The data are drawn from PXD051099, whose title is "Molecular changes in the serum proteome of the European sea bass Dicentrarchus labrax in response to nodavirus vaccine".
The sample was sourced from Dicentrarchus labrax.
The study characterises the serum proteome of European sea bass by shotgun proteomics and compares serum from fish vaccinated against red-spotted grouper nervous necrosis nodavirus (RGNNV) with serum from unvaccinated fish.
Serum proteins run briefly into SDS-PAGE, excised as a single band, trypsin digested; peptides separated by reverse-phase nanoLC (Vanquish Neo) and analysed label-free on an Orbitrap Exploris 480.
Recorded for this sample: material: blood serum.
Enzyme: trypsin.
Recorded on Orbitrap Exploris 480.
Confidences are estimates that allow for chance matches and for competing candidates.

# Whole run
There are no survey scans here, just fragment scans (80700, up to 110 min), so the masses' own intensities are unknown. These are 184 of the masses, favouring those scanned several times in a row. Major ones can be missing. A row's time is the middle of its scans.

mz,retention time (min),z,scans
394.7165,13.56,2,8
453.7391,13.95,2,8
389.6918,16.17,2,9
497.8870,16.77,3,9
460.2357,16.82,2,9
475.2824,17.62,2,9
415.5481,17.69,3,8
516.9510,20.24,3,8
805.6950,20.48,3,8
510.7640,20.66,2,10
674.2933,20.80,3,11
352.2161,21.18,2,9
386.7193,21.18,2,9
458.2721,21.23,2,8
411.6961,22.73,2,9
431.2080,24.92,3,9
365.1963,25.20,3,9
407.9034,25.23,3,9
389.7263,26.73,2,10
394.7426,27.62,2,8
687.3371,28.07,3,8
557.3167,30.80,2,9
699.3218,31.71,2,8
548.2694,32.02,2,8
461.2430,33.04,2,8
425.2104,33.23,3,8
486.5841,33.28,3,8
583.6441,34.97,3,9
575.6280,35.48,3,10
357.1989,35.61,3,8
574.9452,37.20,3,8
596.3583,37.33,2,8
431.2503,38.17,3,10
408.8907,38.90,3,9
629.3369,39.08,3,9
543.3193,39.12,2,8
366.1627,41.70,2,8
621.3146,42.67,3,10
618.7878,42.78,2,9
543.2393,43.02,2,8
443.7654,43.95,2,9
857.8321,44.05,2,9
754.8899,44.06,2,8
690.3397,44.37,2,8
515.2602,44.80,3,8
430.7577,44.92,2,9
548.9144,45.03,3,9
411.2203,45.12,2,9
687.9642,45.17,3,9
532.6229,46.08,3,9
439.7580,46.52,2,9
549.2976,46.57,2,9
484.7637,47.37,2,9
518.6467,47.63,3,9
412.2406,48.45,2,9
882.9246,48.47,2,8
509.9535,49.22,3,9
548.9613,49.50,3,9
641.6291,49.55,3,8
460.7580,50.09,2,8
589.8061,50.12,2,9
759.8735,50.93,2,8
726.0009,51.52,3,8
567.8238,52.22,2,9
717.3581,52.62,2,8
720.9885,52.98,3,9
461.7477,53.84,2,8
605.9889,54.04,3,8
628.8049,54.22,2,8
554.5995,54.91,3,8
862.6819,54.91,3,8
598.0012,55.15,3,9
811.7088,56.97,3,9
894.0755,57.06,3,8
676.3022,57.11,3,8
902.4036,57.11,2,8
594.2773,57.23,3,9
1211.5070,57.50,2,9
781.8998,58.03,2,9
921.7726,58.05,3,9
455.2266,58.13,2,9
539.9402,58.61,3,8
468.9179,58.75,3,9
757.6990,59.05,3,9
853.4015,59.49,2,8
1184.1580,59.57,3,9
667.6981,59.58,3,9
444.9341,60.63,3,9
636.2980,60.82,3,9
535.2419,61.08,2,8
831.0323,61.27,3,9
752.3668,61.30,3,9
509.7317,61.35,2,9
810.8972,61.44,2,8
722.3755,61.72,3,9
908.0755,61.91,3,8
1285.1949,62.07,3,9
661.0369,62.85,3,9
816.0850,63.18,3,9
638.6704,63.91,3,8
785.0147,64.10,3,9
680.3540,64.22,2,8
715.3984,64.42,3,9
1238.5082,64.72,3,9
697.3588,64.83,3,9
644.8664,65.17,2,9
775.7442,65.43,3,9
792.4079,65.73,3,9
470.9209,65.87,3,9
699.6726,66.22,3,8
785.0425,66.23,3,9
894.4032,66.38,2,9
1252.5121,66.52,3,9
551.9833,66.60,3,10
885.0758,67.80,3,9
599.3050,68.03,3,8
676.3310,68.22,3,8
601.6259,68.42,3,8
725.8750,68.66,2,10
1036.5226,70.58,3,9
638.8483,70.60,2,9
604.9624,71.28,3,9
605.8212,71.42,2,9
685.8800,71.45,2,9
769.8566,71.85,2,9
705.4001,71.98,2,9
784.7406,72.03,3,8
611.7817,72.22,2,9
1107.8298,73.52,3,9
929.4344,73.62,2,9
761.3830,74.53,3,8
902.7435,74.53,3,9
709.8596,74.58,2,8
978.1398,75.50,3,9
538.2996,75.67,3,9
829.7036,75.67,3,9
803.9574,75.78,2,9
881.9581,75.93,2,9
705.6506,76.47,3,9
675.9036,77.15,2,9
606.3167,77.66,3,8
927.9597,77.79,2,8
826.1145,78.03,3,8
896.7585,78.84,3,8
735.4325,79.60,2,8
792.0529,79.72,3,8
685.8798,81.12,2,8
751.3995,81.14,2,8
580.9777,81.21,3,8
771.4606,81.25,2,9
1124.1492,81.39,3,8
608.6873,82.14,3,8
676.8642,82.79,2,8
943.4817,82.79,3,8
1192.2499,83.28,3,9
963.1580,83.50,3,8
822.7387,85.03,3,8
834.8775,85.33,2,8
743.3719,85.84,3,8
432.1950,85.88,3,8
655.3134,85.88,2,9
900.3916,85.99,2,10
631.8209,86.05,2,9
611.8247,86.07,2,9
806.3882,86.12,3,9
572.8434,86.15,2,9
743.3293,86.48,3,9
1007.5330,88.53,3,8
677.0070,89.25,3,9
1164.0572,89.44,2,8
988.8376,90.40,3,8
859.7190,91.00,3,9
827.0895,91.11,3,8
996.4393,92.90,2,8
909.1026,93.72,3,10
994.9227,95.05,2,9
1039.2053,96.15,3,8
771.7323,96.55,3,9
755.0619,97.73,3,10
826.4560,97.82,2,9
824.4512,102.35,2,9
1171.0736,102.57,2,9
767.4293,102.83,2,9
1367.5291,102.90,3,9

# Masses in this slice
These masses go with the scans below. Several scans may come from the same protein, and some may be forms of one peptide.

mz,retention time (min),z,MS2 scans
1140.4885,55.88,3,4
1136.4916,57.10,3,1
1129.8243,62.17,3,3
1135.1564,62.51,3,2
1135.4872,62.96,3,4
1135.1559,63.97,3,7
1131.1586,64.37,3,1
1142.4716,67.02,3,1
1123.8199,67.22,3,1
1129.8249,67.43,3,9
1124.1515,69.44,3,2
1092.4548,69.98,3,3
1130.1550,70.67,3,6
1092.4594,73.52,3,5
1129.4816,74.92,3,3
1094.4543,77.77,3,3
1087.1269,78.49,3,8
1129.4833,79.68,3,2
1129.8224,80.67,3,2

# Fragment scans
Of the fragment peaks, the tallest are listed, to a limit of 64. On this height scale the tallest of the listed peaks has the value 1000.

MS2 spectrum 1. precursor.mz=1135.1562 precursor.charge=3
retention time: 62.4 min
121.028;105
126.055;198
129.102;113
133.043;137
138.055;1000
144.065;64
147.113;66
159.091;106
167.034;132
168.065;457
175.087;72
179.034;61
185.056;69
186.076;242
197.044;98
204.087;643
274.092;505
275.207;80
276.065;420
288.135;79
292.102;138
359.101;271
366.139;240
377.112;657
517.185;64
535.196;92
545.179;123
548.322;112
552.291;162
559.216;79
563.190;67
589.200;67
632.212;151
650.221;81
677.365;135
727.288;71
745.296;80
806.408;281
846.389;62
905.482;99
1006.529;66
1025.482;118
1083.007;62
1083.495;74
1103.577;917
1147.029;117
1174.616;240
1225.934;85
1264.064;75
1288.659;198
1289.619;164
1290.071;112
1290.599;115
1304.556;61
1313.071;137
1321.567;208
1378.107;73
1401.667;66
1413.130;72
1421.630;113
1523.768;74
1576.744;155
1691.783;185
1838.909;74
Rank 1: C[Carbamidomethyl]DTWSINSM[Oxidation]GADGTTVDC[Carbamidomethyl]QNAPTVEEC[Carbamidomethyl]LKK (almost certain)
Matched peaks: 147.113: y1, 275.207: y2, 548.322: y4, 677.365: y5, 806.408: y6, 905.482: y7, 1006.529: y8, 1103.577: y9, 552.291: y9²⁺, 1174.616: y10, 1288.659: y11, 1576.744: y13, 1691.783: y14, 846.389: y14²⁺, 1025.482: y18²⁺, 1083.007: y19²⁺, 1147.029: y21²⁺, 1264.064: y23²⁺, 276.065: b2, 377.112: b3, 563.190: b4, 650.221: b5, 129.102: y1-H2O, 359.101: b3-H2O, 545.179: b4-H2O, 632.212: b5-H2O, 745.296: b6-H2O, 133.043: a1, 535.196: a4, 288.135: internal TW, 159.091: imm. W

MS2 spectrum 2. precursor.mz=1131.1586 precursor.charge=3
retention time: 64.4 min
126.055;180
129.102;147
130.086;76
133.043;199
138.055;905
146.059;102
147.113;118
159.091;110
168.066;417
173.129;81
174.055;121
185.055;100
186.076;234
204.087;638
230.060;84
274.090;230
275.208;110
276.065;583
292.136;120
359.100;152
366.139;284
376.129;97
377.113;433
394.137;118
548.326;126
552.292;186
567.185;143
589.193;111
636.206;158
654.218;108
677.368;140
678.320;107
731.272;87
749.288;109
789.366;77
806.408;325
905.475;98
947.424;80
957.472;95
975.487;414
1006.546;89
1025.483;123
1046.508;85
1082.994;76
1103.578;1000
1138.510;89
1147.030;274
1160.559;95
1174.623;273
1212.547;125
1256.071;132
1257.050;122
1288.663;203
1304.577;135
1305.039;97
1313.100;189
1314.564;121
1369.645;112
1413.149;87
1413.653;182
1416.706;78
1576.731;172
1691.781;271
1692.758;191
Relative to scan 1, this peptide measures about 11.99 Da lighter. Recurring here: scan 1's y9²⁺, y10, y11, y13, y14, y18²⁺, y19²⁺ and y21²⁺.
Rank 1: C[Carbamidomethyl]DTW[Trp->Kynurenin]SINSMGADGTTVDC[Carbamidomethyl]QNAPTVEEC[Carbamidomethyl]LKK (highly likely)
Matched peaks: 147.113: y1, 275.208: y2, 548.326: y4, 677.368: y5, 806.408: y6, 905.475: y7, 1103.578: y9, 552.292: y9²⁺, 1174.623: y10, 1288.663: y11, 1416.706: y12, 1576.731: y13, 1691.781: y14, 1025.483: y18²⁺, 1082.994: y19²⁺, 1147.030: y21²⁺, 1212.547: y22²⁺, 1256.071: y23²⁺, 1313.100: y24²⁺, 1369.645: y25²⁺, 1413.149: y26²⁺, 276.065: b2, 377.113: b3, 567.185: b4, 654.218: b5, 129.102: y1-H2O, 130.086: y1-NH3, 789.366: y6-NH3, 1138.510: y21-NH3²⁺, 1304.577: y24-NH3²⁺, 359.100: b3-H2O, 636.206: b5-H2O, 749.288: b6-H2O, 133.043: a1, 159.091: imm. W, 1413.653: y26²⁺+i

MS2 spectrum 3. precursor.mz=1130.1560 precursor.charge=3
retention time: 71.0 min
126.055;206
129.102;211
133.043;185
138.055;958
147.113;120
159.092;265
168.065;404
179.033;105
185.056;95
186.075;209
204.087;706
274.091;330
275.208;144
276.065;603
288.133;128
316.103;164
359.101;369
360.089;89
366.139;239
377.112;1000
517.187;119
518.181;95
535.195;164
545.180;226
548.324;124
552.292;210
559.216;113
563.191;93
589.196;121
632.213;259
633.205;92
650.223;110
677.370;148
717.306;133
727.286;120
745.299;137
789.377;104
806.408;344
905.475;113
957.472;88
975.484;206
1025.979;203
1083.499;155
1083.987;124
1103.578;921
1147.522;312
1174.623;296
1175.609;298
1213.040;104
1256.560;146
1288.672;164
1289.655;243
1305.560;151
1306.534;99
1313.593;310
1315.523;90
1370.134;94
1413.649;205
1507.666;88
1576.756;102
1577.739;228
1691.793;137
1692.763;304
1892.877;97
Relative to scan 2, the neutral mass is about 3.01 Da lighter. Recurring here: scan 2's y2, y4, y5, y6, y7, y9, y9²⁺ and y10.
Rank 1: C[Carbamidomethyl]DTWSINSMGADGTTVDC[Carbamidomethyl]QN[Deamidated]APTVEEC[Carbamidomethyl]LKK (about even) / C[Carbamidomethyl]DTWSINSMGADGTTVDC[Carbamidomethyl]Q[Deamidated]NAPTVEEC[Carbamidomethyl]LKK (less likely)
The site of the modification is ambiguous.
Matched peaks, taking the likeliest candidate: 147.113: y1, 275.208: y2, 548.324: y4, 677.370: y5, 806.408: y6, 905.475: y7, 1103.578: y9, 552.292: y9²⁺, 1174.623: y10, 1289.655: y11, 1577.739: y13, 789.377: y13²⁺, 1692.763: y14, 1892.877: y16, 1025.979: y18²⁺, 1083.499: y19²⁺, 1147.522: y21²⁺, 1213.040: y22²⁺, 1256.560: y23²⁺, 1313.593: y24²⁺, 1370.134: y25²⁺, 1413.649: y26²⁺, 276.065: b2, 377.112: b3, 563.191: b4, 650.223: b5, 129.102: y1-H2O, 359.101: b3-H2O, 545.180: b4-H2O, 632.213: b5-H2O, 745.299: b6-H2O, 133.043: a1, 535.195: a4, 288.133: internal TW, 159.092: imm. W

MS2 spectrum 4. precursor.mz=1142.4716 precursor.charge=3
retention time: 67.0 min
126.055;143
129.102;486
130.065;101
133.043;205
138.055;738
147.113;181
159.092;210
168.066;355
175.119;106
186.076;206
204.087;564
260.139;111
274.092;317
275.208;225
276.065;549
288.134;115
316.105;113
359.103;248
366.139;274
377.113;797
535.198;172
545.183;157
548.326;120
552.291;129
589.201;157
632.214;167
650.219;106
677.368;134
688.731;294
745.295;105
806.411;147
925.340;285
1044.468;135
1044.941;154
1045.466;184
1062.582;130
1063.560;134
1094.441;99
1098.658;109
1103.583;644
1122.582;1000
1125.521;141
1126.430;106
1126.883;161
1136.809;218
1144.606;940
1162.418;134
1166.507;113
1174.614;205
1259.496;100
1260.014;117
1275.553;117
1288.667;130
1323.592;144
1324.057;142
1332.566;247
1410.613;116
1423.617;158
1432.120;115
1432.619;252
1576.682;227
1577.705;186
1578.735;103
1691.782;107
Rank 1: C[Carbamidomethyl]DTWSINSMGADGTTVDC[Carbamidomethyl]QNAPTVEEC[Carbamidomethyl]LKK with a calcium ion in place of two protons (+37.947 Da); the site is not settled (about even)
Matched peaks: 147.113: y1, 275.208: y2, 548.326: y4, 677.368: y5, 806.411: y6, 1103.583: y9, 552.291: y9²⁺, 1174.614: y10, 1288.667: y11, 1691.782: y14, 1432.120: y26²⁺, 276.065: b2, 377.113: b3, 650.219: b5, 129.102: y1-H2O, 1423.617: y26-NH3²⁺, 359.103: b3-H2O, 545.183: b4-H2O, 632.214: b5-H2O, 745.295: b6-H2O, 133.043: a1, 1136.809: prec-NH3³⁺, 159.092: imm. W, 1432.619: y26²⁺+i

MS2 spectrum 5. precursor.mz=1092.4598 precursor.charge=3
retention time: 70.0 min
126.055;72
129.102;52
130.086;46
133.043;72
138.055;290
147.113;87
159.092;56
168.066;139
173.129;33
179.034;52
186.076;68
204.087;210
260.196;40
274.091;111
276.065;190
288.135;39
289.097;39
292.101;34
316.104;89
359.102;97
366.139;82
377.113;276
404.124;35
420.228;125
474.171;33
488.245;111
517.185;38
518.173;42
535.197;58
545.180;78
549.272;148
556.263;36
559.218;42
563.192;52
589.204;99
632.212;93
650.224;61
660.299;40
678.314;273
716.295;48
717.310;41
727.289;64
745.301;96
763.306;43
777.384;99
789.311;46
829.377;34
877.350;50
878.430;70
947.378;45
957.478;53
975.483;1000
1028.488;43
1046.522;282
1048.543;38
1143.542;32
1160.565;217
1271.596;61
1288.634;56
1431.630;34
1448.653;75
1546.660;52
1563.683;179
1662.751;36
Relative to scan 1, the neutral mass is about 128.09 Da lighter. Recurring here: that scan's b2, b3, b4, b5 and y1. Shifted by that mass: scan 1's y4 to 420.228 (y3 here), y5 to 549.272 (y4 here), y6 to 678.314 (y5 here), y7 to 777.384 (y6 here), y8 to 878.430 (y7 here).
Rank 1: C[Carbamidomethyl]DTWSINSM[Oxidation]GADGTTVDC[Carbamidomethyl]QNAPTVEEC[Carbamidomethyl]LK (almost certain)
Matched peaks: 147.113: y1, 260.196: y2, 420.228: y3, 549.272: y4, 678.314: y5, 777.384: y6, 878.430: y7, 975.483: y8, 488.245: y8²⁺, 1046.522: y9, 1160.565: y10, 1288.634: y11, 1448.653: y12, 1563.683: y13, 1662.751: y14, 276.065: b2, 377.113: b3, 563.192: b4, 650.224: b5, 763.306: b6, 877.350: b7, 129.102: y1-H2O, 130.086: y1-NH3, 660.299: y5-H2O, 957.478: y8-H2O, 1143.542: y10-NH3, 1271.596: y11-NH3, 1431.630: y12-NH3, 1546.660: y13-NH3, 359.102: b3-H2O, 545.180: b4-H2O, 632.212: b5-H2O, 745.301: b6-H2O, 133.043: a1, 535.197: a4, 288.135: internal TW, 289.097: internal C[Carbamidomethyl]Q, 404.124: internal DC[Carbamidomethyl]Q, 556.263: internal PTVEE, 716.295: internal PTVEEC[Carbamidomethyl], 159.092: imm. W

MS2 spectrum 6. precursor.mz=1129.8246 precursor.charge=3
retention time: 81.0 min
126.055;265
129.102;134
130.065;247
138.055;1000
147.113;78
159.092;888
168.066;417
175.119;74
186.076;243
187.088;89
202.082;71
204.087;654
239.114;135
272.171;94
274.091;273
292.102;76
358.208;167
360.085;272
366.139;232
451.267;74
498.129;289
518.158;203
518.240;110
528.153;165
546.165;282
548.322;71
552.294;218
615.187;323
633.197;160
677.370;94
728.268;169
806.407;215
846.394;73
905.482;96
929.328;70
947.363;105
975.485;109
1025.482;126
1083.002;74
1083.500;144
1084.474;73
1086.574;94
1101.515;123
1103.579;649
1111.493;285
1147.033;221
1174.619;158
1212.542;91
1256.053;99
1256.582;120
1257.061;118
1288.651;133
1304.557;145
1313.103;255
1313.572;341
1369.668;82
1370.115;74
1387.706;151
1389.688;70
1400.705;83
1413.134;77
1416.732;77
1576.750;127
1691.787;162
Against scan 2, this peptide measures about 4.00 Da lighter. Shared peaks include that scan's y14, y18²⁺, y19²⁺, y21²⁺, y22²⁺, y23²⁺, y24²⁺ and y26²⁺.
Rank 1: C[Carbamidomethyl]DTWSINSMGADGTTVDC[Carbamidomethyl]QNAPTVEEC[Carbamidomethyl]LKK (almost certain)
Matched peaks: 147.113: y1, 548.322: y4, 677.370: y5, 806.407: y6, 905.482: y7, 1103.579: y9, 552.294: y9²⁺, 1174.619: y10, 1288.651: y11, 1416.732: y12, 1576.750: y13, 1691.787: y14, 846.394: y14²⁺, 1025.482: y18²⁺, 1083.002: y19²⁺, 1147.033: y21²⁺, 1212.542: y22²⁺, 1256.053: y23²⁺, 1313.103: y24²⁺, 1413.134: y26²⁺, 129.102: y1-H2O, 1304.557: y24-NH3²⁺, 947.363: b8-NH3, 159.092: imm. W, 1083.500: y19²⁺+i

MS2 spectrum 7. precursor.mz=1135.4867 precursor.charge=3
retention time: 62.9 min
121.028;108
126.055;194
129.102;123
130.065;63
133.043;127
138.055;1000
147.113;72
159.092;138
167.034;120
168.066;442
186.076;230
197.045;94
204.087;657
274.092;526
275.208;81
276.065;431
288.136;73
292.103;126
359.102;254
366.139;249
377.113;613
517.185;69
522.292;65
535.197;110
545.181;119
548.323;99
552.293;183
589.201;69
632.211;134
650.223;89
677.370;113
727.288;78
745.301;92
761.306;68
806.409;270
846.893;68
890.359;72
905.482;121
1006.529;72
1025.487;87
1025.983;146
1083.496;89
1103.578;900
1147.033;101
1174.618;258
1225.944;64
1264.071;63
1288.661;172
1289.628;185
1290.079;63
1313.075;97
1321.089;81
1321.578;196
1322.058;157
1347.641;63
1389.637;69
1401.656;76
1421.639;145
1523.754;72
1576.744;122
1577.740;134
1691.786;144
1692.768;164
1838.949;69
Compared with scan 1, the neutral mass is about 0.99 Da heavier. The peaks in common include scan 1's y9²⁺, y10, y11, y13, y14, y18²⁺, y21²⁺ and y23²⁺.
Rank 1: C[Carbamidomethyl]DTWSIN[Deamidated]SM[Oxidation]GADGTTVDC[Carbamidomethyl]QNAPTVEEC[Carbamidomethyl]LKK (about even) / C[Carbamidomethyl]DTWSINSM[Oxidation]GADGTTVDC[Carbamidomethyl]Q[Deamidated]NAPTVEEC[Carbamidomethyl]LKK (less likely) / C[Carbamidomethyl]DTWSINSM[Oxidation]GADGTTVDC[Carbamidomethyl]QN[Deamidated]APTVEEC[Carbamidomethyl]LKK (less likely)
The site of the modification is ambiguous.
Matched peaks, taking the likeliest candidate: 147.113: y1, 275.208: y2, 548.323: y4, 677.370: y5, 806.409: y6, 905.482: y7, 1006.529: y8, 1103.578: y9, 552.293: y9²⁺, 1174.618: y10, 1288.661: y11, 1576.744: y13, 1691.786: y14, 1025.487: y18²⁺, 1147.033: y21²⁺, 1264.071: y23²⁺, 1321.578: y24²⁺, 1421.639: y26²⁺, 276.065: b2, 377.113: b3, 650.223: b5, 129.102: y1-H2O, 1313.075: y24-NH3²⁺, 1389.637: y26-CH4SO²⁺, 359.102: b3-H2O, 545.181: b4-H2O, 632.211: b5-H2O, 745.301: b6-H2O, 133.043: a1, 288.136: internal TW, 159.092: imm. W, 1025.983: y18²⁺+i, 1577.740: y13+i

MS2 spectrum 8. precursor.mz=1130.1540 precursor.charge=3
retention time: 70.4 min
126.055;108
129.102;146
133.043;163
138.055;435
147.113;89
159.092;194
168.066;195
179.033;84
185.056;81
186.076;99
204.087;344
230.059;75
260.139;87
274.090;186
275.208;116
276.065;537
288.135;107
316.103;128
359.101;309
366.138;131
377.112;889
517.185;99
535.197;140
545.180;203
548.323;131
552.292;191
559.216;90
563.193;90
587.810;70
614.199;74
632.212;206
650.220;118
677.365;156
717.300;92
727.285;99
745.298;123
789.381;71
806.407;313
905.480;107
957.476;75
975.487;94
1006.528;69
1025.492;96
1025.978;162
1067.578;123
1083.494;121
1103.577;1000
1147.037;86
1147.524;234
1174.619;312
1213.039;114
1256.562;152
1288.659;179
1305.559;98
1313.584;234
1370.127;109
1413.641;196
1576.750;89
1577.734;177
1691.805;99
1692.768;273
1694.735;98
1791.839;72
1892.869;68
Compared with scan 6, this peptide measures about 0.99 Da heavier. The peaks in common include that scan's y4, y5, y6, y7, y9, y9²⁺, y10 and y11. Shifted by that mass, divided by the ion's charge: that scan's y13 to 1577.734, y14 to 1692.768, y18²⁺ to 1025.978, y19²⁺ to 1083.494, y21²⁺ to 1147.524.
Rank 1: C[Carbamidomethyl]DTWSINSMGADGTTVDC[Carbamidomethyl]Q[Deamidated]NAPTVEEC[Carbamidomethyl]LKK (highly likely) / C[Carbamidomethyl]DTWSINSMGADGTTVDC[Carbamidomethyl]QN[Deamidated]APTVEEC[Carbamidomethyl]LKK (less likely)
The site of the modification is ambiguous.
Matched peaks, taking the likeliest candidate: 147.113: y1, 275.208: y2, 548.323: y4, 677.365: y5, 806.407: y6, 905.480: y7, 1006.528: y8, 1103.577: y9, 552.292: y9²⁺, 1174.619: y10, 587.810: y10²⁺, 1288.659: y11, 1577.734: y13, 789.381: y13²⁺, 1692.768: y14, 1791.839: y15, 1892.869: y16, 1025.978: y18²⁺, 1083.494: y19²⁺, 1147.524: y21²⁺, 1213.039: y22²⁺, 1256.562: y23²⁺, 1313.584: y24²⁺, 1370.127: y25²⁺, 1413.641: y26²⁺, 276.065: b2, 377.112: b3, 563.193: b4, 650.220: b5, 129.102: y1-H2O, 359.101: b3-H2O, 545.180: b4-H2O, 632.212: b5-H2O, 745.298: b6-H2O, 133.043: a1, 535.197: a4, 1694.735: prec²⁺, 260.139: internal TW-CO, 288.135: internal TW, 159.092: imm. W

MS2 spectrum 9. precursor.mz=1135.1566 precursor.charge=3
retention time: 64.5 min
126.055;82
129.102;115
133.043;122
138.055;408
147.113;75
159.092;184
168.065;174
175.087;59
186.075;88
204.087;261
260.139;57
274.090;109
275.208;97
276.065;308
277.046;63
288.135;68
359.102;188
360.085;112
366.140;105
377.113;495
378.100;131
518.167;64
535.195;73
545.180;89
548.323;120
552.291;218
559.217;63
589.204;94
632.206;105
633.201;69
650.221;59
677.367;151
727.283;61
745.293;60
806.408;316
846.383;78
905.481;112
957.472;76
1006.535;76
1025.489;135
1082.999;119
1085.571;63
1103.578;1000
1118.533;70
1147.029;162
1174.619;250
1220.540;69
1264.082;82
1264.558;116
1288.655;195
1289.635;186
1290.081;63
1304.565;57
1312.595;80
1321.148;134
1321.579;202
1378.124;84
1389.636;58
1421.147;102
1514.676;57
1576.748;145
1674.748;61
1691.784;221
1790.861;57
The same precursor as scan 1, but 2 min later. The peaks in common include scan 1's y11, y13, y14, y14²⁺, y18²⁺, y19²⁺, y21²⁺ and y23²⁺.
Rank 1: C[Carbamidomethyl]DTWSINSM[Oxidation]GADGTTVDC[Carbamidomethyl]QNAPTVEEC[Carbamidomethyl]LKK (almost certain)
Matched peaks: 147.113: y1, 275.208: y2, 548.323: y4, 677.367: y5, 806.408: y6, 905.481: y7, 1006.535: y8, 1103.578: y9, 552.291: y9²⁺, 1174.619: y10, 1288.655: y11, 1576.748: y13, 1691.784: y14, 846.383: y14²⁺, 1790.861: y15, 1025.489: y18²⁺, 1082.999: y19²⁺, 1118.533: y20²⁺, 1147.029: y21²⁺, 1220.540: y22²⁺, 1264.082: y23²⁺, 1421.147: y26²⁺, 276.065: b2, 377.113: b3, 650.221: b5, 129.102: y1-H2O, 1085.571: y9-H2O, 1674.748: y14-NH3, 359.102: b3-H2O, 545.180: b4-H2O, 632.206: b5-H2O, 745.293: b6-H2O, 133.043: a1, 260.139: internal TW-CO, 288.135: internal TW, 518.167: internal DC[Carbamidomethyl]QN, 159.092: imm. W

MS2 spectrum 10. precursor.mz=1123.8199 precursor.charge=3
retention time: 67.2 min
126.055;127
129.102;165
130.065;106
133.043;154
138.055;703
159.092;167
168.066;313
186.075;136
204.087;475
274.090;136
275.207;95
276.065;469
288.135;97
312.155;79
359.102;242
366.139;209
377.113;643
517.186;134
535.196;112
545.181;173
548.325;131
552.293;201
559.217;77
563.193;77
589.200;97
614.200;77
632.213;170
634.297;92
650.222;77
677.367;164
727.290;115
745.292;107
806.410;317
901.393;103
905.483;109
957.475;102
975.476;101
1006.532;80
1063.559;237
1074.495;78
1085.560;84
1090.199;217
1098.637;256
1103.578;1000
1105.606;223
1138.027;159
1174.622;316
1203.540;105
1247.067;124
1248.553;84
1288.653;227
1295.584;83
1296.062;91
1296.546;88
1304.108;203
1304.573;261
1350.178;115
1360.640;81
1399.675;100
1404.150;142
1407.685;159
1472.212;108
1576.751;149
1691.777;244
Rank 1: C[Carbamidomethyl]DTWSINSMGADGT[Dehydrated]TVDC[Carbamidomethyl]QNAPTVEEC[Carbamidomethyl]LKK (less likely) / C[Carbamidomethyl]DTWSINSMGADGTT[Dehydrated]VDC[Carbamidomethyl]QNAPTVEEC[Carbamidomethyl]LKK (less likely) / C[Carbamidomethyl]DTWSINSMGAD[Dehydrated]GTTVDC[Carbamidomethyl]QNAPTVEEC[Carbamidomethyl]LKK (less likely)
The site of the modification is ambiguous.
Matched peaks, taking the likeliest candidate: 275.207: y2, 548.325: y4, 677.367: y5, 806.410: y6, 905.483: y7, 1006.532: y8, 1103.578: y9, 552.293: y9²⁺, 1174.622: y10, 1288.653: y11, 1576.751: y13, 1691.777: y14, 1138.027: y21²⁺, 1203.540: y22²⁺, 1247.067: y23²⁺, 1360.640: y25²⁺, 1404.150: y26²⁺, 276.065: b2, 377.113: b3, 563.193: b4, 650.222: b5, 129.102: y1-H2O, 1085.560: y9-H2O, 1399.675: y12-NH3, 1295.584: y24-NH3²⁺, 359.102: b3-H2O, 545.181: b4-H2O, 632.213: b5-H2O, 745.292: b6-H2O, 133.043: a1, 535.196: a4, 288.135: internal TW, 159.092: imm. W

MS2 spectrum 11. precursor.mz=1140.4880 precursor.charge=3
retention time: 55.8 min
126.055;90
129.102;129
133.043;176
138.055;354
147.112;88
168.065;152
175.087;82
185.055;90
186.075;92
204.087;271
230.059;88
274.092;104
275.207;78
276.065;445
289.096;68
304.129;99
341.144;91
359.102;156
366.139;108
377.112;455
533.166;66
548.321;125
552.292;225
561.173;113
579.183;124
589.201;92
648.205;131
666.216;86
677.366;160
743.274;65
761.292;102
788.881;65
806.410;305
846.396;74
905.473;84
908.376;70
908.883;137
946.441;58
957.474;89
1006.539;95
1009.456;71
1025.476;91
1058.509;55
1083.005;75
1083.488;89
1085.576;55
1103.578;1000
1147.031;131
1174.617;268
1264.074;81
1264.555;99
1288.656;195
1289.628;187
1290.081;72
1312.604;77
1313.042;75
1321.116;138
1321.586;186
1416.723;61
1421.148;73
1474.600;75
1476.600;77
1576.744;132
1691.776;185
Against scan 9, this peptide measures about 15.99 Da heavier. Recurring here: scan 9's y13, y14, y14²⁺, y18²⁺, y19²⁺, y21²⁺, y23²⁺ and y26²⁺. Shifted by that mass: that scan's b5 to 666.216.
Rank 1: C[Carbamidomethyl]DTW[Oxidation]SINSM[Oxidation]GADGTTVDC[Carbamidomethyl]QNAPTVEEC[Carbamidomethyl]LKK (highly likely)
Matched peaks: 147.112: y1, 275.207: y2, 548.321: y4, 677.366: y5, 806.410: y6, 905.473: y7, 1006.539: y8, 1103.578: y9, 552.292: y9²⁺, 1174.617: y10, 1288.656: y11, 1416.723: y12, 1576.744: y13, 788.881: y13²⁺, 1691.776: y14, 846.396: y14²⁺, 946.441: y16²⁺, 1025.476: y18²⁺, 1083.005: y19²⁺, 1147.031: y21²⁺, 1264.074: y23²⁺, 1421.148: y26²⁺, 276.065: b2, 377.112: b3, 579.183: b4, 666.216: b5, 129.102: y1-H2O, 1085.576: y9-H2O, 359.102: b3-H2O, 561.173: b4-H2O, 648.205: b5-H2O, 761.292: b6-H2O, 133.043: a1, 289.096: internal C[Carbamidomethyl]Q, 304.129: internal TW[Oxidation]

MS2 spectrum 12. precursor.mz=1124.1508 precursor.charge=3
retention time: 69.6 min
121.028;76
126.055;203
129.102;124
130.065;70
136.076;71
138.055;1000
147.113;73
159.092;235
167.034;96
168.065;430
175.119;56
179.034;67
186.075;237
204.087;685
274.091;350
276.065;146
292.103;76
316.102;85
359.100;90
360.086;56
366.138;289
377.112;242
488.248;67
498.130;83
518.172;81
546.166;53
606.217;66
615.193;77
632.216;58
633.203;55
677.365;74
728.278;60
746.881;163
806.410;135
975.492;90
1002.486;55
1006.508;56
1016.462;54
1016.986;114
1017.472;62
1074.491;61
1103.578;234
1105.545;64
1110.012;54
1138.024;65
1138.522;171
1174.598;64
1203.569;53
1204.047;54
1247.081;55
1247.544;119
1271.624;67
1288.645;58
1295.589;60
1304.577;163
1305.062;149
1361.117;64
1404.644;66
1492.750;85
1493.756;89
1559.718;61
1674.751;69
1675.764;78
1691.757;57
Rank 1: no peptide assigned

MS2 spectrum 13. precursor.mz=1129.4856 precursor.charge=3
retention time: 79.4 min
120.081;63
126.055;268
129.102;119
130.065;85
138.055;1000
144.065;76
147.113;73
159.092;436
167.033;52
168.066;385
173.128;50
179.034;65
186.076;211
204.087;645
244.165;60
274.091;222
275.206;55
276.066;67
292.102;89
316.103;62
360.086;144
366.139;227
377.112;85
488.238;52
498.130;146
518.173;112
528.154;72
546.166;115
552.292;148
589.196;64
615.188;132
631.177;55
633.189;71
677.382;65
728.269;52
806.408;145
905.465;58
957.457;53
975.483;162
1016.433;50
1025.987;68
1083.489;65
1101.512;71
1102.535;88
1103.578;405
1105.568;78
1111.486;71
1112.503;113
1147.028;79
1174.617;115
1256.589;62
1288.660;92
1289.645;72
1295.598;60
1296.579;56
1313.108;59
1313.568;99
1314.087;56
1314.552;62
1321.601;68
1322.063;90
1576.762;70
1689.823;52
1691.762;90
Rank 1: C[Pyro-carbamidomethyl]DTWSINSM[Oxidation]GADGTTVDC[Carbamidomethyl]QNAPTVEEC[Carbamidomethyl]LKK (about even)
Matched peaks: 147.113: y1, 275.206: y2, 806.408: y6, 905.465: y7, 1103.578: y9, 552.292: y9²⁺, 1174.617: y10, 1288.660: y11, 1576.762: y13, 1691.762: y14, 1147.028: y21²⁺, 360.086: b3, 546.166: b4, 633.189: b5, 129.102: y1-H2O, 528.154: b4-H2O, 615.188: b5-H2O, 728.269: b6-H2O, 518.173: a4, 159.092: imm. W

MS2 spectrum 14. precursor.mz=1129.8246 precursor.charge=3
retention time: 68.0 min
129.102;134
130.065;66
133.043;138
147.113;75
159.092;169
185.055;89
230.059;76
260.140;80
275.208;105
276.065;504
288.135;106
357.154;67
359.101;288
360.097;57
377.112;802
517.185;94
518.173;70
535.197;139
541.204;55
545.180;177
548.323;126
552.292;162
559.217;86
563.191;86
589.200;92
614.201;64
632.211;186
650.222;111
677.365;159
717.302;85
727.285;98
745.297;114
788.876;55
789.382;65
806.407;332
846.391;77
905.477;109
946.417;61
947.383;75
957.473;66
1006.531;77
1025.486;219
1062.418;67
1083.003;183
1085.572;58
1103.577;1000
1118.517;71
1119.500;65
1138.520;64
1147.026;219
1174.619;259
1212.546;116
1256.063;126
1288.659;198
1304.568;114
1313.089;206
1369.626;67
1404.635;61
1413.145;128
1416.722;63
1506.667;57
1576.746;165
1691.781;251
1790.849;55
Same precursor as scan 6, but 13 min earlier. Shared peaks include that scan's y14²⁺, y18²⁺, y19²⁺, y21²⁺, y22²⁺, y23²⁺, y24²⁺ and y26²⁺.
Rank 1: C[Carbamidomethyl]DTWSINSMGADGTTVDC[Carbamidomethyl]QNAPTVEEC[Carbamidomethyl]LKK (almost certain)
Matched peaks: 147.113: y1, 275.208: y2, 548.323: y4, 677.365: y5, 806.407: y6, 905.477: y7, 1006.531: y8, 1103.577: y9, 552.292: y9²⁺, 1174.619: y10, 1288.659: y11, 1416.722: y12, 1576.746: y13, 788.876: y13²⁺, 1691.781: y14, 846.391: y14²⁺, 1790.849: y15, 1025.486: y18²⁺, 1083.003: y19²⁺, 1118.517: y20²⁺, 1147.026: y21²⁺, 1212.546: y22²⁺, 1256.063: y23²⁺, 1313.089: y24²⁺, 1369.626: y25²⁺, 1413.145: y26²⁺, 276.065: b2, 377.112: b3, 563.191: b4, 650.222: b5, 129.102: y1-H2O, 789.382: y6-NH3, 1085.572: y9-H2O, 1138.520: y21-NH3²⁺, 1304.568: y24-NH3²⁺, 1404.635: y26-NH3²⁺, 359.101: b3-H2O, 545.180: b4-H2O, 632.211: b5-H2O, 745.297: b6-H2O, 133.043: a1, 535.197: a4, 260.140: internal TW-CO, 288.135: internal TW, 159.092: imm. W

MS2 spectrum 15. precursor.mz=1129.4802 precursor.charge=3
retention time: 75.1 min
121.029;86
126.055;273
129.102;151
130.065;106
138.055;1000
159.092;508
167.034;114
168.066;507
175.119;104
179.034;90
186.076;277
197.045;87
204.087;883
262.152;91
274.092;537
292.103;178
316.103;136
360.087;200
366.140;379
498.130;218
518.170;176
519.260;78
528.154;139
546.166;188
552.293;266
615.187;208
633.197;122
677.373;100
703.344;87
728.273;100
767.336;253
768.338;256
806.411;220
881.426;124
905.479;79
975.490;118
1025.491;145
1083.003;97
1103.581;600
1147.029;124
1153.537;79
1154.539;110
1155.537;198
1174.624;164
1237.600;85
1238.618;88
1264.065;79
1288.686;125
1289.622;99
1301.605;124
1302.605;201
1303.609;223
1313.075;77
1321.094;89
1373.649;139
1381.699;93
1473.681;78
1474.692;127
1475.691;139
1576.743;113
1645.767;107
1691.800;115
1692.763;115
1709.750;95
Compared with scan 1, the neutral mass is about 17.03 Da lighter. Shared peaks include scan 1's y9²⁺, y10, y13, y14, y18²⁺, y19²⁺, y21²⁺ and y23²⁺. Shifted by that mass: scan 1's b3 to 360.087, b4 to 546.166, b5 to 633.197.
Rank 1: C[Pyro-carbamidomethyl]DTWSINSM[Oxidation]GADGTTVDC[Carbamidomethyl]QNAPTVEEC[Carbamidomethyl]LKK (more likely than not)
Matched peaks: 677.373: y5, 806.411: y6, 905.479: y7, 1103.581: y9, 552.293: y9²⁺, 1174.624: y10, 1576.743: y13, 1691.800: y14, 1025.491: y18²⁺, 1083.003: y19²⁺, 1147.029: y21²⁺, 1264.065: y23²⁺, 1321.094: y24²⁺, 360.087: b3, 546.166: b4, 633.197: b5, 129.102: y1-H2O, 528.154: b4-H2O, 615.187: b5-H2O, 728.273: b6-H2O, 518.170: a4, 159.092: imm. W

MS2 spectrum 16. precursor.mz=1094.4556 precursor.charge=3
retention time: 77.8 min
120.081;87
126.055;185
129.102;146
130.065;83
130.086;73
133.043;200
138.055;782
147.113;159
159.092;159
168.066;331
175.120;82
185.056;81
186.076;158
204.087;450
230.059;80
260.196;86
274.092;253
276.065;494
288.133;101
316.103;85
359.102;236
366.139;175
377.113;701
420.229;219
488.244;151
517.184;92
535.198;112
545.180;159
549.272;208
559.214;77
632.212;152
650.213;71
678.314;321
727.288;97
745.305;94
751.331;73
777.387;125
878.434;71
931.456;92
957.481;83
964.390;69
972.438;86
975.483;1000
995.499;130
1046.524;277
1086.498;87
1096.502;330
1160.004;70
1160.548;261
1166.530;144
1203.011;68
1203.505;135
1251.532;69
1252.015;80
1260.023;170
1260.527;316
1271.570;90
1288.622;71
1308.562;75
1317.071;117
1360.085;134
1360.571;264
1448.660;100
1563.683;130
Relative to scan 5, this peptide measures about 5.99 Da heavier. Shared peaks include scan 5's y7, y8, y8²⁺, y9, y10, y11, y12 and y13.
Rank 1: C[Carbamidomethyl]DTWSINSMGADGTTVDC[Carbamidomethyl]QNAPTVEEC[Carbamidomethyl]LK and a sodium ion in place of a proton (+21.982 Da), position not fixed by the fragments (highly likely)
Matched peaks: 147.113: y1, 260.196: y2, 420.229: y3, 549.272: y4, 678.314: y5, 777.387: y6, 878.434: y7, 975.483: y8, 488.244: y8²⁺, 1046.524: y9, 1160.548: y10, 1288.622: y11, 1448.660: y12, 1563.683: y13, 1203.011: y22²⁺, 1260.023: y23²⁺, 1360.085: y25²⁺, 276.065: b2, 377.113: b3, 964.390: b8, 129.102: y1-H2O, 130.086: y1-NH3, 957.481: y8-H2O, 1251.532: y23-NH3²⁺, 359.102: b3-H2O, 545.180: b4-H2O, 632.212: b5-H2O, 745.305: b6-H2O, 133.043: a1, 288.133: internal TW, 159.092: imm. W, 1203.505: y22²⁺+i, 1260.527: y23²⁺+i

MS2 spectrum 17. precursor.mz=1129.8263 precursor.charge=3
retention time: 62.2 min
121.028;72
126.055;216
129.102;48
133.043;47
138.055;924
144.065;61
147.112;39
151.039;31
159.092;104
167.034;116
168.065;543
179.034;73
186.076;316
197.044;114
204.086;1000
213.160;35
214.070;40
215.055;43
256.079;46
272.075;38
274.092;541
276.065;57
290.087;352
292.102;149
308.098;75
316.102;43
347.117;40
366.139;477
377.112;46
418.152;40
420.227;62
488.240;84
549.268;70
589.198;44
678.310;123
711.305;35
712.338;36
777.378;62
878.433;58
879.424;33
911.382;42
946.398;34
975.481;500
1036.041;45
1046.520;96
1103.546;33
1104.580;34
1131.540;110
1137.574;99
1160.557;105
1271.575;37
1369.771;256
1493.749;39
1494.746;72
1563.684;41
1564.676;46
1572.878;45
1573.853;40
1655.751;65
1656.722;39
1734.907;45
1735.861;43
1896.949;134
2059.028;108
Compared with scan 16, the neutral mass is about 106.11 Da heavier. Shared peaks include scan 16's y5, y6, y7, y8, y8²⁺, y9, y10 and y13.
Rank 1: KC[Carbamidomethyl]DTWSINSMGADGTTVDC[Carbamidomethyl]QNAPTVEEC[Carbamidomethyl]LK (highly likely)
Matched peaks: 147.112: y1, 420.227: y3, 549.268: y4, 678.310: y5, 777.378: y6, 878.433: y7, 975.481: y8, 488.240: y8²⁺, 1046.520: y9, 1160.557: y10, 1563.684: y13, 129.102: y1-H2O, 133.043: imm. C(cam), 159.092: imm. W, 1564.676: y13+i

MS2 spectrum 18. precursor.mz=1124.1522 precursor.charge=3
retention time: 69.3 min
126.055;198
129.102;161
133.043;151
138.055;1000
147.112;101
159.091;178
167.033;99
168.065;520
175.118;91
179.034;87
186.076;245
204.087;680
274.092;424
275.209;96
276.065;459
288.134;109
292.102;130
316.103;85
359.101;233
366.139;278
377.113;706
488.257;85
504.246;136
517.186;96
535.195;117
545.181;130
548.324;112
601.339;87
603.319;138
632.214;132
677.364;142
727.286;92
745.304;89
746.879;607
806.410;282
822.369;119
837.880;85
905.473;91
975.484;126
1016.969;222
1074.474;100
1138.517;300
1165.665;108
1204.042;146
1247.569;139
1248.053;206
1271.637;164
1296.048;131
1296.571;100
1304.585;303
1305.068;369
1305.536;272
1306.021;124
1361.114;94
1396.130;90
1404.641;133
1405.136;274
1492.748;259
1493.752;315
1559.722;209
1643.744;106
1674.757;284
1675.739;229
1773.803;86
Against scan 6, this peptide measures about 17.02 Da lighter. The peaks in common include that scan's y1, y4, y5, y6 and y7. Shifted by that mass, divided by the ion's charge: that scan's y11 to 1271.637, y13 to 1559.722, y14 to 1674.757, y14²⁺ to 837.880, y18²⁺ to 1016.969.
Rank 1: C[Carbamidomethyl]DTWSINSMGADGTTVDC[Carbamidomethyl]QN[Ammonia-loss]APTVEEC[Carbamidomethyl]LKK (more likely than not) / C[Carbamidomethyl]DTWSINSMGADGTTVDC[Carbamidomethyl]Q[Ammonia-loss]NAPTVEEC[Carbamidomethyl]LKK (less likely)
The site of the modification is ambiguous.
Matched peaks, taking the likeliest candidate: 147.112: y1, 275.209: y2, 548.324: y4, 677.364: y5, 806.410: y6, 905.473: y7, 1271.637: y11, 1559.722: y13, 1674.757: y14, 837.880: y14²⁺, 1773.803: y15, 1016.969: y18²⁺, 1074.474: y19²⁺, 1138.517: y21²⁺, 1204.042: y22²⁺, 1247.569: y23²⁺, 1304.585: y24²⁺, 1361.114: y25²⁺, 1404.641: y26²⁺, 276.065: b2, 377.113: b3, 129.102: y1-H2O, 1296.048: y24-NH3²⁺, 1396.130: y26-NH3²⁺, 359.101: b3-H2O, 545.181: b4-H2O, 632.214: b5-H2O, 745.304: b6-H2O, 133.043: a1, 288.134: internal TW, 159.091: imm. W, 1405.136: y26²⁺+i

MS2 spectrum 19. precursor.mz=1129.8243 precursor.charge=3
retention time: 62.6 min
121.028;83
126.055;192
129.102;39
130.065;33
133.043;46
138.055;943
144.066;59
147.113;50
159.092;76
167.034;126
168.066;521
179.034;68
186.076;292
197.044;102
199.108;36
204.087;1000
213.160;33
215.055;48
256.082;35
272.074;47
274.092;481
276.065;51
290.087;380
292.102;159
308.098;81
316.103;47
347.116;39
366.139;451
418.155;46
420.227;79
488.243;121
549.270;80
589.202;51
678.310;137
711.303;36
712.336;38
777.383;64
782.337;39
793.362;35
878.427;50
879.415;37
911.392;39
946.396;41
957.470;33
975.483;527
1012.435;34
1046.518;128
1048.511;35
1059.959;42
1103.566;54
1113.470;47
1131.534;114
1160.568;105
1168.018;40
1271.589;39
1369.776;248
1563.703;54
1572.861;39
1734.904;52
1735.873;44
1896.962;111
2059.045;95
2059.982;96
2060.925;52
The same precursor as scan 17 and at about the same time. Shared peaks include that scan's y4, y5, y6, y7, y8, y8²⁺, y9 and y10.
Rank 1: KC[Carbamidomethyl]DTWSINSMGADGTTVDC[Carbamidomethyl]QNAPTVEEC[Carbamidomethyl]LK (highly likely)
Matched peaks: 147.113: y1, 420.227: y3, 549.270: y4, 678.310: y5, 777.383: y6, 878.427: y7, 975.483: y8, 488.243: y8²⁺, 1046.518: y9, 1160.568: y10, 782.337: y13²⁺, 129.102: y1-H2O, 957.470: y8-H2O, 1271.589: y11-NH3, 133.043: imm. C(cam), 159.092: imm. W

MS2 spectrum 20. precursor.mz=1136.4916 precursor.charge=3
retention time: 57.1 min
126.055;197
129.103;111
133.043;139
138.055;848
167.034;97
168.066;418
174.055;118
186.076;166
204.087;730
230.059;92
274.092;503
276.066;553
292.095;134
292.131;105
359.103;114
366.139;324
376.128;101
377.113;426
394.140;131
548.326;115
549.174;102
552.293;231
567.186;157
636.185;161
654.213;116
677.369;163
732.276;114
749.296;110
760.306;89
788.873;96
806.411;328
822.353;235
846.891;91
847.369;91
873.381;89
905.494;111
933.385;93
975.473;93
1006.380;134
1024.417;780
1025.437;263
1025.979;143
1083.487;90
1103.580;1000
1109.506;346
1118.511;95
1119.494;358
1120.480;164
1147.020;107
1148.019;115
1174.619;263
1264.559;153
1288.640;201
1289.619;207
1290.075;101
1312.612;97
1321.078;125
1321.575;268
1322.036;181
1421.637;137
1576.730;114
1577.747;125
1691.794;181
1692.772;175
Relative to scan 9, this peptide measures about 4.01 Da heavier. The peaks in common include that scan's y9, y9²⁺, y10, y11, y13, y14, y20²⁺ and y21²⁺. Moved by the same mass: that scan's b5 to 654.213.
Rank 1: C[Carbamidomethyl]DTW[Trp->Kynurenin]SINSM[Oxidation]GADGTTVDC[Carbamidomethyl]QNAPTVEEC[Carbamidomethyl]LKK (highly likely)
Matched peaks: 548.326: y4, 677.369: y5, 806.411: y6, 1103.580: y9, 552.293: y9²⁺, 1174.619: y10, 1288.640: y11, 1576.730: y13, 788.873: y13²⁺, 1691.794: y14, 1118.511: y20²⁺, 1147.020: y21²⁺, 1321.078: y24²⁺, 276.066: b2, 377.113: b3, 567.186: b4, 654.213: b5, 129.103: y1-H2O, 1109.506: y20-H2O²⁺, 359.103: b3-H2O, 549.174: b4-H2O, 749.296: b6-H2O, 133.043: a1, 292.095: internal SM[Oxidation]G, 1321.575: y24²⁺+i

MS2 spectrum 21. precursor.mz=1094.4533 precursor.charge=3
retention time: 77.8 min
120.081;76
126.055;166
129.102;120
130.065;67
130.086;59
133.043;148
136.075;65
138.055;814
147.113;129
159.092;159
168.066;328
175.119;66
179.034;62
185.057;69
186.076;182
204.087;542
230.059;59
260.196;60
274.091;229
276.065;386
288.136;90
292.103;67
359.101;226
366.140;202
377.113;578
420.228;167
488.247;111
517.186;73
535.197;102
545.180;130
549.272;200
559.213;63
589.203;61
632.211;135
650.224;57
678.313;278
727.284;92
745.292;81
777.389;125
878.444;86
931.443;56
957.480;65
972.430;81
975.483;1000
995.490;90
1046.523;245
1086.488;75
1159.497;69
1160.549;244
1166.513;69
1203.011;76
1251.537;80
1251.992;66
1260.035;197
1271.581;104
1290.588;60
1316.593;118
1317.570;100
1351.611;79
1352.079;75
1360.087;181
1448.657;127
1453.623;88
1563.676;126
Same precursor as scan 16 and at about the same time. Recurring here: scan 16's y8²⁺, y9, y10, y12, y13, y22²⁺, y23²⁺ and y25²⁺.
Rank 1: C[Carbamidomethyl]DTWSINSMGADGTTVDC[Carbamidomethyl]QNAPTVEEC[Carbamidomethyl]LK with a sodium ion in place of a proton (+21.982 Da); the site is not settled (highly likely)
Matched peaks: 147.113: y1, 260.196: y2, 420.228: y3, 549.272: y4, 678.313: y5, 777.389: y6, 975.483: y8, 488.247: y8²⁺, 1046.523: y9, 1160.549: y10, 1448.657: y12, 1563.676: y13, 1159.497: y21²⁺, 1203.011: y22²⁺, 1260.035: y23²⁺, 1360.087: y25²⁺, 276.065: b2, 377.113: b3, 650.224: b5, 129.102: y1-H2O, 130.086: y1-NH3, 957.480: y8-H2O, 1271.581: y11-NH3, 359.101: b3-H2O, 545.180: b4-H2O, 632.211: b5-H2O, 745.292: b6-H2O, 133.043: a1, 288.136: internal TW, 159.092: imm. W

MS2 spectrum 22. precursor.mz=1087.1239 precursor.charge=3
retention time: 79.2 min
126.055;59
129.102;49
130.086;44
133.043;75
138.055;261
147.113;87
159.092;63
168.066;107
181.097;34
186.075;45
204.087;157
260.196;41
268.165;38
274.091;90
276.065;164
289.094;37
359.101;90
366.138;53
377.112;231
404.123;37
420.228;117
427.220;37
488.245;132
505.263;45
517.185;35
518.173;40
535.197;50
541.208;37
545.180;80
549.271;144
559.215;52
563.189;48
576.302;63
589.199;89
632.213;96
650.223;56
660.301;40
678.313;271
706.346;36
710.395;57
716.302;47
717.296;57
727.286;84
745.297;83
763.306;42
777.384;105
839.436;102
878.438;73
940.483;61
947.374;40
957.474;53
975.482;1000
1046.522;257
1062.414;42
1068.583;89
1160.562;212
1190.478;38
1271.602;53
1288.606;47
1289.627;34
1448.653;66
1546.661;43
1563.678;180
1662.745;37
Compared with scan 5, the neutral mass is about 16.01 Da lighter. The peaks in common include that scan's y7, y8, y8²⁺, y9, y10, y12, y13 and y14.
Rank 1: C[Carbamidomethyl]DTWSINSMGADGTTVDC[Carbamidomethyl]QNAPTVEEC[Carbamidomethyl]LK (almost certain)
Matched peaks: 147.113: y1, 260.196: y2, 420.228: y3, 549.271: y4, 678.313: y5, 777.384: y6, 878.438: y7, 975.482: y8, 488.245: y8²⁺, 1046.522: y9, 1160.562: y10, 1448.653: y12, 1563.678: y13, 1662.745: y14, 276.065: b2, 377.112: b3, 563.189: b4, 650.223: b5, 763.306: b6, 129.102: y1-H2O, 130.086: y1-NH3, 660.301: y5-H2O, 957.474: y8-H2O, 1271.602: y11-NH3, 1546.661: y13-NH3, 359.101: b3-H2O, 545.180: b4-H2O, 632.213: b5-H2O, 745.297: b6-H2O, 133.043: a1, 535.197: a4, 289.094: internal C[Carbamidomethyl]Q, 404.123: internal DC[Carbamidomethyl]Q, 427.220: internal PTVE, 159.092: imm. W

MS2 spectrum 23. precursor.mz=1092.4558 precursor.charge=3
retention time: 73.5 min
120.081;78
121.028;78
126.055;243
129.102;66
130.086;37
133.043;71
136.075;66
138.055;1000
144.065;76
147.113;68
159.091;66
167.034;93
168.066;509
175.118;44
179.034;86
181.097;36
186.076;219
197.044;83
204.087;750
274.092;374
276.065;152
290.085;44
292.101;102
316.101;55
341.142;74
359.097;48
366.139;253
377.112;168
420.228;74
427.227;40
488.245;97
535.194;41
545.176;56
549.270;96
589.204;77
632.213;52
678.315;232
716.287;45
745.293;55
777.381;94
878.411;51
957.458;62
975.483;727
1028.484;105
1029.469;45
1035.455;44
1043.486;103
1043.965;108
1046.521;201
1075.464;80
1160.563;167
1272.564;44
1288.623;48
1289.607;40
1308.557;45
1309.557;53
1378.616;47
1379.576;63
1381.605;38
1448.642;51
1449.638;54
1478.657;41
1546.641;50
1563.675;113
Same precursor as scan 5, but 4 min later. Recurring here: scan 5's y6, y8, y8²⁺, y9, y10, y11, y12 and y13.
Rank 1: C[Carbamidomethyl]DTWSINSM[Oxidation]GADGTTVDC[Carbamidomethyl]QNAPTVEEC[Carbamidomethyl]LK (almost certain)
Matched peaks: 147.113: y1, 420.228: y3, 549.270: y4, 678.315: y5, 777.381: y6, 975.483: y8, 488.245: y8²⁺, 1046.521: y9, 1160.563: y10, 1288.623: y11, 1448.642: y12, 1563.675: y13, 276.065: b2, 377.112: b3, 129.102: y1-H2O, 130.086: y1-NH3, 1546.641: y13-NH3, 545.176: b4-H2O, 632.213: b5-H2O, 745.293: b6-H2O, 133.043: a1, 159.091: imm. W, 1449.638: y12+i

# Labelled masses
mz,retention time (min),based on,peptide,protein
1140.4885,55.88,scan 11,C[Carbamidomethyl]DTW[Oxidation]SINSM[Oxidation]GADGTTVDC[Carbamidomethyl]QNAPTVEEC[Carbamidomethyl]LKK,Serotransferrin (A0A8C4EEN9)
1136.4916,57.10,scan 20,C[Carbamidomethyl]DTW[Trp->Kynurenin]SINSM[Oxidation]GADGTTVDC[Carbamidomethyl]QNAPTVEEC[Carbamidomethyl]LKK,Serotransferrin (A0A8C4EEN9)
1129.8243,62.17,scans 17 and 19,KC[Carbamidomethyl]DTWSINSMGADGTTVDC[Carbamidomethyl]QNAPTVEEC[Carbamidomethyl]LK,Serotransferrin (A0A8C4EEN9)
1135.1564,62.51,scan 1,C[Carbamidomethyl]DTWSINSM[Oxidation]GADGTTVDC[Carbamidomethyl]QNAPTVEEC[Carbamidomethyl]LKK,Serotransferrin (A0A8C4EEN9)
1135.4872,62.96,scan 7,C[Carbamidomethyl]DTWSIN[Deamidated]SM[Oxidation]GADGTTVDC[Carbamidomethyl]QNAPTVEEC[Carbamidomethyl]LKK (site uncertain),Serotransferrin (A0A8C4EEN9)
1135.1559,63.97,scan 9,C[Carbamidomethyl]DTWSINSM[Oxidation]GADGTTVDC[Carbamidomethyl]QNAPTVEEC[Carbamidomethyl]LKK,Serotransferrin (A0A8C4EEN9)
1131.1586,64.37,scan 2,C[Carbamidomethyl]DTW[Trp->Kynurenin]SINSMGADGTTVDC[Carbamidomethyl]QNAPTVEEC[Carbamidomethyl]LKK,Serotransferrin (A0A8C4EEN9)
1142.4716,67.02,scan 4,C[Carbamidomethyl]DTWSINSMGADGTTVDC[Carbamidomethyl]QNAPTVEEC[Carbamidomethyl]LKK with a calcium ion in place of two protons (+37.947 Da) (unlocalised) (only a guess),"Serotransferrin (A0A8C4EEN9), if the peptide is right"
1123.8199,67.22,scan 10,C[Carbamidomethyl]DTWSINSMGADGT[Dehydrated]TVDC[Carbamidomethyl]QNAPTVEEC[Carbamidomethyl]LKK (site uncertain),Serotransferrin (A0A8C4EEN9)
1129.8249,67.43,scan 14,C[Carbamidomethyl]DTWSINSMGADGTTVDC[Carbamidomethyl]QNAPTVEEC[Carbamidomethyl]LKK,Serotransferrin (A0A8C4EEN9)
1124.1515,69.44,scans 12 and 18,C[Carbamidomethyl]DTWSINSMGADGTTVDC[Carbamidomethyl]QN[Ammonia-loss]APTVEEC[Carbamidomethyl]LKK (uncertain),"Serotransferrin (A0A8C4EEN9), if the peptide is right"
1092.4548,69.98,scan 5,C[Carbamidomethyl]DTWSINSM[Oxidation]GADGTTVDC[Carbamidomethyl]QNAPTVEEC[Carbamidomethyl]LK,Serotransferrin (A0A8C4EEN9)
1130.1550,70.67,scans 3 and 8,C[Carbamidomethyl]DTWSINSMGADGTTVDC[Carbamidomethyl]Q[Deamidated]NAPTVEEC[Carbamidomethyl]LKK (site uncertain),Serotransferrin (A0A8C4EEN9)
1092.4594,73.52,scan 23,C[Carbamidomethyl]DTWSINSM[Oxidation]GADGTTVDC[Carbamidomethyl]QNAPTVEEC[Carbamidomethyl]LK,Serotransferrin (A0A8C4EEN9)
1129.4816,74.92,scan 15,C[Pyro-carbamidomethyl]DTWSINSM[Oxidation]GADGTTVDC[Carbamidomethyl]QNAPTVEEC[Carbamidomethyl]LKK (uncertain),"Serotransferrin (A0A8C4EEN9), if the peptide is right"
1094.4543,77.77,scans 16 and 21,"C[Carbamidomethyl]DTWSINSMGADGTTVDC[Carbamidomethyl]QNAPTVEEC[Carbamidomethyl]LK and a sodium ion in place of a proton (+21.982 Da), position not fixed by the fragments",Serotransferrin (A0A8C4EEN9)
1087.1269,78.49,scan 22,C[Carbamidomethyl]DTWSINSMGADGTTVDC[Carbamidomethyl]QNAPTVEEC[Carbamidomethyl]LK,Serotransferrin (A0A8C4EEN9)
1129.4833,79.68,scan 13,C[Pyro-carbamidomethyl]DTWSINSM[Oxidation]GADGTTVDC[Carbamidomethyl]QNAPTVEEC[Carbamidomethyl]LKK (only a guess),"Serotransferrin (A0A8C4EEN9), if the peptide is right"
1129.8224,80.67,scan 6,C[Carbamidomethyl]DTWSINSMGADGTTVDC[Carbamidomethyl]QNAPTVEEC[Carbamidomethyl]LKK,Serotransferrin (A0A8C4EEN9)

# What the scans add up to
- Scans 1, 2, 3, 5, 6, 7, 8, 9, 10, 11, 14, 16, 17, 19, 20, 21, 22 and 23: 3 peptides of Serotransferrin (A0A8C4EEN9). These scans cover residues 353-383 of its 685 residues. Scans 4, 13, 15 and 18 may belong here too.